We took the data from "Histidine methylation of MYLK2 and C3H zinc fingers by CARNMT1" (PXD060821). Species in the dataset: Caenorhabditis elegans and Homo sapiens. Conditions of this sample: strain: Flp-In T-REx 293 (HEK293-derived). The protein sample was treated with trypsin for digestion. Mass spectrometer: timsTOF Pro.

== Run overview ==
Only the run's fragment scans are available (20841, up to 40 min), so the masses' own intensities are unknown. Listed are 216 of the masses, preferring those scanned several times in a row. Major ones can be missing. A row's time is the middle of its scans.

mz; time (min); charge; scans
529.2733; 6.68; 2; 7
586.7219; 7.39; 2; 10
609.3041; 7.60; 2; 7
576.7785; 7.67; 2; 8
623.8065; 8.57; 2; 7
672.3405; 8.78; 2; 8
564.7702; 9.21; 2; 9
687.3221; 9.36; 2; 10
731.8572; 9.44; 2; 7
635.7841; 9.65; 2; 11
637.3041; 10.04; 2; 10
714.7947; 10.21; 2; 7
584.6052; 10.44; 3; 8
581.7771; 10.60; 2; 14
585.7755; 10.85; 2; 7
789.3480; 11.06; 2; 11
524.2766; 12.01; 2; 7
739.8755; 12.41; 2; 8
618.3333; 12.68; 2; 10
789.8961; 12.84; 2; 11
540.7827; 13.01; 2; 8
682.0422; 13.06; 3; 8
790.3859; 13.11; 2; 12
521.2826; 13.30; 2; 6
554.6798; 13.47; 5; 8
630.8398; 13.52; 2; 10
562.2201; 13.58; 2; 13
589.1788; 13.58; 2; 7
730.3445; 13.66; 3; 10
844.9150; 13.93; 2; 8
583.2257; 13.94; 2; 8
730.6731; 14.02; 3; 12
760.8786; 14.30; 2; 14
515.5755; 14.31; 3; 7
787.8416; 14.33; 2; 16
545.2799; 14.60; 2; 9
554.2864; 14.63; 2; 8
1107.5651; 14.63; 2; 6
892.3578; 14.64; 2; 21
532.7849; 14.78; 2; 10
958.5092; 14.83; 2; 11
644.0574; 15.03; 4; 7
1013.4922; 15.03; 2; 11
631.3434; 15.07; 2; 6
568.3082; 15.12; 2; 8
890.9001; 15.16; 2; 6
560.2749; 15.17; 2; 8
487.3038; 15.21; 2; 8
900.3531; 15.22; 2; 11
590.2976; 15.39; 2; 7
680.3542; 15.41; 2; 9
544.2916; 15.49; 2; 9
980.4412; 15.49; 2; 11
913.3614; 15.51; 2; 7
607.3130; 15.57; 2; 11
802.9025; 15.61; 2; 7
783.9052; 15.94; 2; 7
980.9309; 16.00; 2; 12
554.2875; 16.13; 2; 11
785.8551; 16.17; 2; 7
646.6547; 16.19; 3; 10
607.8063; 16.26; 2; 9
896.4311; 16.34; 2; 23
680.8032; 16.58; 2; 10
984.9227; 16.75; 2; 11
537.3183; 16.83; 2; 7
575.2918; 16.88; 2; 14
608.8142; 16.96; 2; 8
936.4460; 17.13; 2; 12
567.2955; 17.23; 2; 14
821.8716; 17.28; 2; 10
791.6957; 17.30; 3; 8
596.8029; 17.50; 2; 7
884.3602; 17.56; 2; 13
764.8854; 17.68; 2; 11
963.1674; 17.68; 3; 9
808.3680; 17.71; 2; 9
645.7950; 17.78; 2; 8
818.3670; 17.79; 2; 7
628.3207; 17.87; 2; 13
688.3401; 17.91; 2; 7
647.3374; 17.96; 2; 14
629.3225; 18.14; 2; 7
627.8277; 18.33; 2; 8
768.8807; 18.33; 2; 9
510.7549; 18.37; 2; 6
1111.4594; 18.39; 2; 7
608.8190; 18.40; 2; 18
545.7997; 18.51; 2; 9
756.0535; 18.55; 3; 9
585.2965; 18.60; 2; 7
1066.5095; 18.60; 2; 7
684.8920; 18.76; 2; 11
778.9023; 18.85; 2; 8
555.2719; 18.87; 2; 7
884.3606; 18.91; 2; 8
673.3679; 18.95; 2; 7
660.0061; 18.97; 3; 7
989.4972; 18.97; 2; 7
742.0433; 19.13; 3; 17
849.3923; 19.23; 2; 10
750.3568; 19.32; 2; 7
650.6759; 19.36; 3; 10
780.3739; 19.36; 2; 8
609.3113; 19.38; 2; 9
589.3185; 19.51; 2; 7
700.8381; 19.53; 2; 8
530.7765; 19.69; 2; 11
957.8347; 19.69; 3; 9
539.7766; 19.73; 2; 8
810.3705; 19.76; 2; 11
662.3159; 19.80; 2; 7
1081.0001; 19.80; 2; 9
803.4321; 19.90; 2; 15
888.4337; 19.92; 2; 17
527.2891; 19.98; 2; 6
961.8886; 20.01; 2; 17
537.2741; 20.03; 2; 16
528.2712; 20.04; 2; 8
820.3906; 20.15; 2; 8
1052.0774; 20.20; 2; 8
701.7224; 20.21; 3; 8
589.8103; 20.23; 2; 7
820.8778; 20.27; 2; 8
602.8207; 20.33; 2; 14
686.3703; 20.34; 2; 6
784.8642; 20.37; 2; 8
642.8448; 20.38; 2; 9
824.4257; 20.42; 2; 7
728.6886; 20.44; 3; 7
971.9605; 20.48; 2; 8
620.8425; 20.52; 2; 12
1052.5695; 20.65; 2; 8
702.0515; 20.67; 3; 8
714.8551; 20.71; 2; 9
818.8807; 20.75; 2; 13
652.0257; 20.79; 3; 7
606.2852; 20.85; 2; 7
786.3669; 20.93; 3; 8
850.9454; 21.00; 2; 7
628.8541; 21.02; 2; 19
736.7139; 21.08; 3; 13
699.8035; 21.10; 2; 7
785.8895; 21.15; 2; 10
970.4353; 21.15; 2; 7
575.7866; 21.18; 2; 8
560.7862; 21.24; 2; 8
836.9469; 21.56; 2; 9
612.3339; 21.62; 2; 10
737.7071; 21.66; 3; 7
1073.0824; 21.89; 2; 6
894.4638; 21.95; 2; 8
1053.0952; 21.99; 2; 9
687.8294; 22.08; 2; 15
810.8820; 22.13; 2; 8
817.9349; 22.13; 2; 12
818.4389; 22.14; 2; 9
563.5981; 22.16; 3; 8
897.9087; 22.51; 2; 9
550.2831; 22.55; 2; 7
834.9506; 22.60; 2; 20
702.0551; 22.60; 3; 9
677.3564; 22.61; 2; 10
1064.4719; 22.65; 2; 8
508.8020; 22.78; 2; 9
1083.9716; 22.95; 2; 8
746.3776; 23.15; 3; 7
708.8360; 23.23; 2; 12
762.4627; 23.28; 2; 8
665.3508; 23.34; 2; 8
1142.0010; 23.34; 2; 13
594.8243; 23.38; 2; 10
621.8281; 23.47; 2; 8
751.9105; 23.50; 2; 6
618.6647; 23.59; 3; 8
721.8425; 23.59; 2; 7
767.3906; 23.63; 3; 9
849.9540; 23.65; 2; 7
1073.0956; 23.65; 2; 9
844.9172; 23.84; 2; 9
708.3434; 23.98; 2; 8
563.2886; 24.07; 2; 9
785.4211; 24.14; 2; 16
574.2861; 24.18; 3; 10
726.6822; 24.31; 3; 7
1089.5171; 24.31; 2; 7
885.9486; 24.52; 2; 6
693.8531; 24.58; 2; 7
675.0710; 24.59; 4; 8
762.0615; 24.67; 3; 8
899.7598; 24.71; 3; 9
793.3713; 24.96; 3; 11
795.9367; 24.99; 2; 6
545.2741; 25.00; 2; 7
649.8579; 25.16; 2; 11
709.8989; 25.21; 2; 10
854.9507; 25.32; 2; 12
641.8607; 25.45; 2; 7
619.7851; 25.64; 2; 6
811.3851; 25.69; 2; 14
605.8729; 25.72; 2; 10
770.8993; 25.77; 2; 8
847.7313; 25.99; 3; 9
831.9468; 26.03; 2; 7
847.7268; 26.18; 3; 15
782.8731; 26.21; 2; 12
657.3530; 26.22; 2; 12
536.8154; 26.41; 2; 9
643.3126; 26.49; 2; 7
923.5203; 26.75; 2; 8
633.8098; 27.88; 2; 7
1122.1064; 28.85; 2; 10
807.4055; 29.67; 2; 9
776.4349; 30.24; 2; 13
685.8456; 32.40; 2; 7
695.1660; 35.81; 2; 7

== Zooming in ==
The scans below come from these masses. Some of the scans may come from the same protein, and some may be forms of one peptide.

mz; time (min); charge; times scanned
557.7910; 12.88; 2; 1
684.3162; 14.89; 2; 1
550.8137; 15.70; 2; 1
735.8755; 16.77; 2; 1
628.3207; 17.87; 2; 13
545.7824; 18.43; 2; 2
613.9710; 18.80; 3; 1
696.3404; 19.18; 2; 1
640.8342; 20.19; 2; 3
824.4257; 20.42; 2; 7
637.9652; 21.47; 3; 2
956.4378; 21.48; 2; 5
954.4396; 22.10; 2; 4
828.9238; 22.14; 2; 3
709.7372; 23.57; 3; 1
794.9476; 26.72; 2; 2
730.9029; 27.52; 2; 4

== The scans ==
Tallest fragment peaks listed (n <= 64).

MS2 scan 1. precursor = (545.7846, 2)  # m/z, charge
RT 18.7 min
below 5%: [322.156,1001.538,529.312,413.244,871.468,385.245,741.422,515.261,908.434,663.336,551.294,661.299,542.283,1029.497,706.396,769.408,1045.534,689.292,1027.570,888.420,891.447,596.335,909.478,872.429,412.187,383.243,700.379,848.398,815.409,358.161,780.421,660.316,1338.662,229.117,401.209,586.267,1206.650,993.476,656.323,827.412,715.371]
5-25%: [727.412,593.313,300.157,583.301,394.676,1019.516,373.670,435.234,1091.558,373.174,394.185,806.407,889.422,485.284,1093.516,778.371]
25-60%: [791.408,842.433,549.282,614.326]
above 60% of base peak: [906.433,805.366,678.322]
Suggested sequence: ALDLENIM(+15.99)R
Reliability: 0.99
Could also be: none in contention
Identified fragments: 322.156 = y2, 435.234 = y3, 549.282 = y4, 678.322 = y5, 791.408 = y6, 906.433 = y7, 1019.516 = y8, 300.157 = b3, 413.244 = b4, 542.283 = b5, 656.323 = b6, 769.408 = b7, 485.284 = y4-CH4SO, 614.326 = y5-CH4SO, 660.316 = y5-H2O, 661.299 = y5-NH3, 727.412 = y6-CH4SO, 842.433 = y7-CH4SO, 888.420 = y7-H2O, 385.245 = a4, 229.117 = internal-LD, 358.161 = internal-DLE

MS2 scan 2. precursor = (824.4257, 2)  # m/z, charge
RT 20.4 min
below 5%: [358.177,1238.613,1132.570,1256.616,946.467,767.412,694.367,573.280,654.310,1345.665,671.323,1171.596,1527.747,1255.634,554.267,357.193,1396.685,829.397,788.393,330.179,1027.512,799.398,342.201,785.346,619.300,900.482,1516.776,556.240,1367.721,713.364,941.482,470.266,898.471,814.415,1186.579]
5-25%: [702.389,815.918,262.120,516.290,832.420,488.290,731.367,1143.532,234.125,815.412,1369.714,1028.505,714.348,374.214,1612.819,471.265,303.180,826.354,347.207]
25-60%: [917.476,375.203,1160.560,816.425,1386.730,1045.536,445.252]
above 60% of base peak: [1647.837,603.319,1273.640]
Suggested sequence: NFILDQTNVSAAAQR
Reliability: 0.99
Could also be: none in contention
Identified fragments: 303.180 = y2, 374.214 = y3, 445.252 = y4, 516.290 = y5, 702.389 = y7, 816.425 = y8, 917.476 = y9, 1160.560 = y11, 1273.640 = y12, 1386.730 = y13, 767.412 = y14++, 262.120 = b2, 375.203 = b3, 488.290 = b4, 603.319 = b5, 731.367 = b6, 832.420 = b7, 946.467 = b8, 1045.536 = b9, 1132.570 = b10, 1345.665 = b13, 799.398 = y8-NH3, 1143.532 = y11-NH3, 1255.634 = y12-H2O, 1369.714 = y13-NH3, 1516.776 = y14-NH3, 357.193 = b3-H2O, 358.177 = b3-NH3, 471.265 = b4-NH3, 713.364 = b6-H2O, 714.348 = b6-NH3, 814.415 = b7-H2O, 1027.512 = b9-H2O, 1028.505 = b9-NH3, 1186.579 = b11-NH3, 1256.616 = b12-H2O, 234.125 = a2, 347.207 = a3, 815.412 = prec-H2O++, 815.918 = prec-NH3++, 1647.837 = prec, 342.201 = internal-ILD

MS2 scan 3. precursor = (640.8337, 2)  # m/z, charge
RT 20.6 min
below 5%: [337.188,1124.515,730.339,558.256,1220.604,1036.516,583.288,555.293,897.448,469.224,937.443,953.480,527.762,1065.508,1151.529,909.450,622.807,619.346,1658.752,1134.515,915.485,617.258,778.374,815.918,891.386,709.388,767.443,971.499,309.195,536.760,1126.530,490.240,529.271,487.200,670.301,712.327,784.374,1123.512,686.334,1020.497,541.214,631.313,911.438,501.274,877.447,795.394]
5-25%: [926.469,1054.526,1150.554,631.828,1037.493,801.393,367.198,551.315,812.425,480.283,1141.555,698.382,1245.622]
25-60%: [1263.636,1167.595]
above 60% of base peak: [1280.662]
Suggested sequence: (+26.02)-LSQNNFALGYK
Reliability: 0.85
Could also be: other - 0.15
Identified fragments: 367.198 = y3, 480.283 = y4, 551.315 = y5, 698.382 = y6, 812.425 = y7, 926.469 = y8, 1054.526 = y9, 527.762 = y9++, 1141.555 = y10, 583.288 = b5, 730.339 = b6, 801.393 = b7, 971.499 = b9, 795.394 = y7-NH3, 909.450 = y8-NH3, 1037.493 = y9-NH3, 1124.515 = y10-NH3, 337.188 = b3-H2O, 712.327 = b6-H2O, 784.374 = b7-NH3, 897.448 = b8-NH3, 953.480 = b9-H2O, 631.828 = prec-H2O++, 1280.662 = prec

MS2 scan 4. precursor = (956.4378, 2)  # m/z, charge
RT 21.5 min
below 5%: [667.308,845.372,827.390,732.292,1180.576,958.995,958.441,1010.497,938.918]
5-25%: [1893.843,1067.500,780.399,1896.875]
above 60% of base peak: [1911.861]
Suggested sequence: WNTDNTLGTEISW(+3.99)ENK
Reliability: 0.35
Could also be: other - 0.65
Identified fragments: 667.308 = y5, 780.399 = y6, 1010.497 = y8, 1067.500 = y9, 1180.576 = y10, 732.292 = b6, 845.372 = b7, 1911.861 = prec

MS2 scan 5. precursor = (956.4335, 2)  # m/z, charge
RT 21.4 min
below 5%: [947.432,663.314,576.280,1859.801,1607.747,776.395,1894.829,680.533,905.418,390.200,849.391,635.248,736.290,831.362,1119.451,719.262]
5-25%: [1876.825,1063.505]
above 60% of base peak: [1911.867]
Suggested sequence: W(+3.99)NTDNTLGTEISWENK
Reliability: 0.85
Could also be: other - 0.15
Identified fragments: 390.200 = y3, 576.280 = y4, 663.314 = y5, 776.395 = y6, 1063.505 = y9, 1607.747 = y14, 635.248 = b5, 736.290 = b6, 719.262 = b6-NH3, 831.362 = b7-H2O, 1119.451 = b10-NH3, 947.432 = prec-H2O++, 1911.867 = prec

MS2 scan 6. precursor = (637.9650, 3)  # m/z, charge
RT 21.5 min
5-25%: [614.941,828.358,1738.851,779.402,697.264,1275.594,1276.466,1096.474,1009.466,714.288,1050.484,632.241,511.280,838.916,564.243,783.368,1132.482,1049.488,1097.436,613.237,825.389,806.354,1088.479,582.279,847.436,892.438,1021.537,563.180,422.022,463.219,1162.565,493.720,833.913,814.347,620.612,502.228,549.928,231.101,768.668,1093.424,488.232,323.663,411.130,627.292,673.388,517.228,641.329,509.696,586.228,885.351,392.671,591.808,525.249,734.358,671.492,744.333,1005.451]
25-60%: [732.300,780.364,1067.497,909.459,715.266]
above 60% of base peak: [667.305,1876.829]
Suggested sequence: unassigned

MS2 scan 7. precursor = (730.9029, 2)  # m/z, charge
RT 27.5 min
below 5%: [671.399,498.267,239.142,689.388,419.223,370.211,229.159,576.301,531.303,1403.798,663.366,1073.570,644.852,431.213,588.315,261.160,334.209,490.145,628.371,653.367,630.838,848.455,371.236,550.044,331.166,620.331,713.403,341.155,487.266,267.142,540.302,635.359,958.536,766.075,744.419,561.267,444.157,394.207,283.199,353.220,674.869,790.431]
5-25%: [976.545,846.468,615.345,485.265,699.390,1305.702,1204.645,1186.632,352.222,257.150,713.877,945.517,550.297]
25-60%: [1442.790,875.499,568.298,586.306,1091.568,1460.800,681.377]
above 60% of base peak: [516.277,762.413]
Suggested sequence: (+42.01)-LTLDTIFVPNTGK
Reliability: 0.90
Could also be: none in contention
Identified fragments: 419.223 = y4, 516.277 = y5, 615.345 = y6, 762.413 = y7, 875.499 = y8, 976.545 = y9, 1091.568 = y10, 1204.645 = y11, 1305.702 = y12, 257.150 = b2, 485.265 = b4, 586.306 = b5, 699.390 = b6, 846.468 = b7, 945.517 = b8, 498.267 = y5-H2O, 958.536 = y9-H2O, 1073.570 = y10-H2O, 1186.632 = y11-H2O, 644.852 = y12-NH3++, 239.142 = b2-H2O, 352.222 = b3-H2O, 568.298 = b5-H2O, 681.377 = b6-H2O, 229.159 = a2, 671.399 = a6, 1460.800 = prec, 261.160 = internal-IF, 431.213 = internal-TLDT

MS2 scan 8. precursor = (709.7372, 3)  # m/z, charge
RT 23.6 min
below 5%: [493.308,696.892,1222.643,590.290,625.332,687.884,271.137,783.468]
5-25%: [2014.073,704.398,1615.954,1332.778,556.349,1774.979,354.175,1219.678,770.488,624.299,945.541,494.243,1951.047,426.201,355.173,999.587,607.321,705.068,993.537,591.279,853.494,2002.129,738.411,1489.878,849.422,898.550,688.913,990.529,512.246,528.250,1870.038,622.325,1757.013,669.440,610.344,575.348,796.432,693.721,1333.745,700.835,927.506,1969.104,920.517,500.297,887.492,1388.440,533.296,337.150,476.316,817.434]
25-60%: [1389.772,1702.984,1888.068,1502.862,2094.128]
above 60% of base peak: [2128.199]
Suggested sequence: (+26.02)-VNNASLIGLGYTQTLRPGVK
Reliability: 0.60
Could also be: other - 0.40
Identified fragments: 556.349 = y5, 669.440 = y6, 770.488 = y7, 898.550 = y8, 999.587 = y9, 500.297 = y9++, 1219.678 = y11, 610.344 = y11++, 1332.778 = y12, 1389.772 = y13, 1502.862 = y14, 1615.954 = y15, 1702.984 = y16, 1888.068 = y18, 2002.129 = y19, 354.175 = b3, 512.246 = b5, 625.332 = b6, 738.411 = b7, 1757.013 = y17-NH3, 1870.038 = y18-H2O, 337.150 = b3-NH3, 494.243 = b5-H2O, 607.321 = b6-H2O

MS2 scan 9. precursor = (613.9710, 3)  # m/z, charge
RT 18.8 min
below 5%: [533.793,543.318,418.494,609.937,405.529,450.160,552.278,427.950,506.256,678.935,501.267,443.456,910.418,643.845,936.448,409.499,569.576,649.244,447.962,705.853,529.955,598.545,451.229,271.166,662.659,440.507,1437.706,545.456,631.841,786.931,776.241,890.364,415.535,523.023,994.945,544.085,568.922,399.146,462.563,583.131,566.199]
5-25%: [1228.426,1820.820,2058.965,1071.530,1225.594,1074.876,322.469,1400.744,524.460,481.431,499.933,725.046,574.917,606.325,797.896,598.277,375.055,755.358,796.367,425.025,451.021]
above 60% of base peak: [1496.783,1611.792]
Suggested sequence: no confident match

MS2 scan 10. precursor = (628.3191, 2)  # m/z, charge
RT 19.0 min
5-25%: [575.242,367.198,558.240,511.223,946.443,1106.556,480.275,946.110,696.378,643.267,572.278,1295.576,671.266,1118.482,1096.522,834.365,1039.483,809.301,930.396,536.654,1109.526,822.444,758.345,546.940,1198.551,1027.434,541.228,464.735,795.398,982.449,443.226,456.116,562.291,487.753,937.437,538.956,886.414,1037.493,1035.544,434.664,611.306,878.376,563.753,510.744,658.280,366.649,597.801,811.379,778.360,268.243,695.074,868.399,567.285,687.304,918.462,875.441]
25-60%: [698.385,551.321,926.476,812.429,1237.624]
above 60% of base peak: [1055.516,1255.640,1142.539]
Against scan 3, the neutral mass is about 25.03 Da lighter. The peaks in common include scan 3's y3, y4, y5, y6, y7 and y8.
Suggested sequence: LSQ(+0.98)NNFALGYK
Reliability: 0.98
Could also be: none in contention
Identified fragments: 367.198 = y3, 480.275 = y4, 551.321 = y5, 698.385 = y6, 812.429 = y7, 926.476 = y8, 1055.516 = y9, 1142.539 = y10, 1109.526 = b10, 795.398 = y7-NH3, 541.228 = b5-NH3, 687.304 = b6-H2O, 758.345 = b7-H2O, 1255.640 = prec

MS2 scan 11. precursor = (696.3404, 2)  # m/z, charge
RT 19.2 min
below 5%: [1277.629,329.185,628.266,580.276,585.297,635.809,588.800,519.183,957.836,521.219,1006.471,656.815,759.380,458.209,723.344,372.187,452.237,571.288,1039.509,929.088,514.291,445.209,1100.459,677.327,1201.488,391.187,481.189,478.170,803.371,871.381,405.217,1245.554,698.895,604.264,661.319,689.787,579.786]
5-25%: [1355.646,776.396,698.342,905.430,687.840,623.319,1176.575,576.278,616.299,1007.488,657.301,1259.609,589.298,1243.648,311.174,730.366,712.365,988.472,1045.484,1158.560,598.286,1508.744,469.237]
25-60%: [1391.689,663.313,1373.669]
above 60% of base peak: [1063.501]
Relative to scan 5, this peptide measures about 520.19 Da lighter. Shared peaks include scan 5's y4, y5, y6 and y9.
Suggested sequence: NTLGTEISWENK
Reliability: 0.99
Could also be: none in contention
Identified fragments: 576.278 = y4, 663.313 = y5, 776.396 = y6, 905.430 = y7, 1006.471 = y8, 1063.501 = y9, 1176.575 = y10, 588.800 = y10++, 1277.629 = y11, 329.185 = b3, 616.299 = b6, 1245.554 = b11, 372.187 = y3-H2O, 759.380 = y6-NH3, 988.472 = y8-H2O, 1045.484 = y9-H2O, 1158.560 = y10-H2O, 579.786 = y10-H2O++, 580.276 = y10-NH3++, 1259.609 = y11-H2O, 311.174 = b3-H2O, 469.237 = b5-H2O, 598.286 = b6-H2O, 712.365 = b7-NH3, 687.840 = prec-NH3++

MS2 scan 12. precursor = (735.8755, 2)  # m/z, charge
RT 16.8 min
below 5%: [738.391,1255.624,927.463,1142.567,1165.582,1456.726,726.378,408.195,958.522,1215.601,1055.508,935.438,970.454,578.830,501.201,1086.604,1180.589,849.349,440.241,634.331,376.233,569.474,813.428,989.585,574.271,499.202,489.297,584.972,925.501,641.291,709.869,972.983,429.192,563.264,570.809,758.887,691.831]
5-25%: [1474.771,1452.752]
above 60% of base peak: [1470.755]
Suggested sequence: no reliable match

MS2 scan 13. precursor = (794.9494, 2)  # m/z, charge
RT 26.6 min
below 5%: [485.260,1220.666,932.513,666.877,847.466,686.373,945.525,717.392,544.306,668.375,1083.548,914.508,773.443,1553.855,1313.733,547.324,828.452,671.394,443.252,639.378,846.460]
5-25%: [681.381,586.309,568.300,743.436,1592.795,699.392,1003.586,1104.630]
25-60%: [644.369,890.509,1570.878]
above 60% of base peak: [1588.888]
Relative to scan 7, this peptide measures about 128.09 Da heavier. Shared peaks include that scan's b4, b5, b6, b7 and b8. Shifted by that mass: that scan's y4 to 547.324 (y5 here), y5 to 644.369 (y6 here), y6 to 743.436 (y7 here), y7 to 890.509 (y8 here), y8 to 1003.586 (y9 here).
Suggested sequence: (+42.01)-LTLDTIFVPNTGKK
Reliability: 0.85
Could also be: other - 0.15
Identified fragments: 547.324 = y5, 644.369 = y6, 743.436 = y7, 890.509 = y8, 1003.586 = y9, 1104.630 = y10, 666.877 = y12++, 717.392 = y13++, 485.260 = b4, 586.309 = b5, 699.392 = b6, 846.460 = b7, 945.525 = b8, 544.306 = y10-NH3++, 568.300 = b5-H2O, 681.381 = b6-H2O, 828.452 = b7-H2O, 671.394 = a6, 1588.888 = prec

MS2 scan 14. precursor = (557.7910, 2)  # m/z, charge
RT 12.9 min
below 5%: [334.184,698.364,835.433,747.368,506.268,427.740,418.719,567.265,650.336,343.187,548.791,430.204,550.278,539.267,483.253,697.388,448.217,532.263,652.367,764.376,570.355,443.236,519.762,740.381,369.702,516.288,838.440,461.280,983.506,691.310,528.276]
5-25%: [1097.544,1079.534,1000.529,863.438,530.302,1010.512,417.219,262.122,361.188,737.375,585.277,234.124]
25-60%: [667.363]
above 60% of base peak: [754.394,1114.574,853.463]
Suggested sequence: NFVSHLNQR
Reliability: 0.99
Could also be: none in contention
Identified fragments: 417.219 = y3, 530.302 = y4, 667.363 = y5, 334.184 = y5++, 754.394 = y6, 853.463 = y7, 1000.529 = y8, 262.122 = b2, 361.188 = b3, 448.217 = b4, 585.277 = b5, 698.364 = b6, 650.336 = y5-NH3, 737.375 = y6-NH3, 418.719 = y7-NH3++, 983.506 = y8-NH3, 430.204 = b4-H2O, 567.265 = b5-H2O, 234.124 = a2, 548.791 = prec-H2O++, 1114.574 = prec

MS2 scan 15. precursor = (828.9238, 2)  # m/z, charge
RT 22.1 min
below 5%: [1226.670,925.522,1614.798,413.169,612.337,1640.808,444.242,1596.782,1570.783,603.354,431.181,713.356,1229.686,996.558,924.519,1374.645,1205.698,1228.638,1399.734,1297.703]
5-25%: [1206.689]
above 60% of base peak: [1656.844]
Suggested sequence: unidentified

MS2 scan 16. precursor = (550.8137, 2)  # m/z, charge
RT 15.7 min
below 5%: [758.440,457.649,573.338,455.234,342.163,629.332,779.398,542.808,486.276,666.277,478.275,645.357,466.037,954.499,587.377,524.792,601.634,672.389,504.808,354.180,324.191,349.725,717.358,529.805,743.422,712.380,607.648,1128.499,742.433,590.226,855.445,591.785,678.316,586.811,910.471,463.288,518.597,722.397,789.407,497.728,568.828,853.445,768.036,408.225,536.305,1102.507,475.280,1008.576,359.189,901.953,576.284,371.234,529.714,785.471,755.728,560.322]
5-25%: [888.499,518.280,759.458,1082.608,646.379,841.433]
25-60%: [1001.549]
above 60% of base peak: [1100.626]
Suggested sequence: no confident match

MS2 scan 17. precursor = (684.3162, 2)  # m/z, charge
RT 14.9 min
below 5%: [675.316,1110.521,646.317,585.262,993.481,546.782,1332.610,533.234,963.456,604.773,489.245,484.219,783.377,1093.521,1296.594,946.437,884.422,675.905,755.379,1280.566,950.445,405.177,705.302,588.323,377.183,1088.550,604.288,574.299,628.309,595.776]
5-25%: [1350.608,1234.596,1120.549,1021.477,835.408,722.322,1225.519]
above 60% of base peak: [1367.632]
Suggested sequence: AADFQLHTHVND
Reliability: 0.99
Could also be: none in contention
Identified fragments: 484.219 = y4, 585.262 = y5, 722.322 = y6, 835.408 = y7, 963.456 = y8, 1110.521 = y9, 1296.594 = y11, 405.177 = b4, 533.234 = b5, 646.317 = b6, 783.377 = b7, 884.422 = b8, 1021.477 = b9, 1120.549 = b10, 1234.596 = b11, 705.302 = y6-NH3, 946.437 = y8-NH3, 1093.521 = y9-NH3, 604.773 = y10-NH3++, 628.309 = b6-H2O, 377.183 = a4, 755.379 = a7, 675.316 = prec-H2O++, 1367.632 = prec

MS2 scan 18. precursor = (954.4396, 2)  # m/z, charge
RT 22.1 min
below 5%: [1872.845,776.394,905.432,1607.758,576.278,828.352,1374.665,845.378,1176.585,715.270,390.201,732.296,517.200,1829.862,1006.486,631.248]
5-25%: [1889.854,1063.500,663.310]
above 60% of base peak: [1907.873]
Compared with scan 5, this peptide measures about 3.99 Da lighter. Recurring here: that scan's y3, y4, y5, y6, y9 and y14. Moved by the same mass: scan 5's b5 to 631.248, b6 to 732.296.
Suggested sequence: WNTDNTLGTEISWENK
Reliability: 0.99
Could also be: none in contention
Identified fragments: 390.201 = y3, 576.278 = y4, 663.310 = y5, 776.394 = y6, 905.432 = y7, 1006.486 = y8, 1063.500 = y9, 1176.585 = y10, 1607.758 = y14, 517.200 = b4, 631.248 = b5, 732.296 = b6, 845.378 = b7, 1374.665 = y12-NH3, 715.270 = b6-NH3, 828.352 = b7-NH3, 1907.873 = prec

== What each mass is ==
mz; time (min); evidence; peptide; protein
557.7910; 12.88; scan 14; NFVSHLNQR; RNF138
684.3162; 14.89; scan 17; AADFQLHTHVND; VDAC3
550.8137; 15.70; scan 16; unassigned; -
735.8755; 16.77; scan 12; unassigned; -
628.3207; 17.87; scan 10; LSQ(+0.98)NNFALGYK; VDAC3
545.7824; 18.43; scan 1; ALDLENIM(+15.99)R; RNF138
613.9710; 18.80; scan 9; unassigned; -
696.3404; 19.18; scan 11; NTLGTEISWENK; VDAC3
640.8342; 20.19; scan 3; (+26.02)-LSQNNFALGYK; VDAC3
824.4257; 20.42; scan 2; NFILDQTNVSAAAQR; HNRNPU
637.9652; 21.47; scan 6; unassigned; -
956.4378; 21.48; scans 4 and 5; W(+3.99)NTDNTLGTEISWENK; VDAC3
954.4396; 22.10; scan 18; WNTDNTLGTEISWENK; VDAC3
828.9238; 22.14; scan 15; unassigned; -
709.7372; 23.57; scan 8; (+26.02)-VNNASLIGLGYTQTLRPGVK (uncertain); VDAC3, if the peptide is right
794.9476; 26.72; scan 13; (+42.01)-LTLDTIFVPNTGKK; VDAC3
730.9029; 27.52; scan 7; (+42.01)-LTLDTIFVPNTGK; VDAC3

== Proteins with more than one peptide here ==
- Scans 1 and 14: 2 peptides of E3 ubiquitin-protein ligase RNF138 (RNF138, Q8WVD3, Homo sapiens). These scans cover residues 72-80 and 206-214 of its 245 residues.
- Scans 3, 5, 7, 10, 11, 13, 17 and 18: 6 peptides of Non-selective voltage-gated ion channel VDAC3 (VDAC3, Q9Y277, Homo sapiens). These scans cover residues 75-90, 97-110 and 164-186 of its 283 residues. Scans 4 and 8 may belong here too.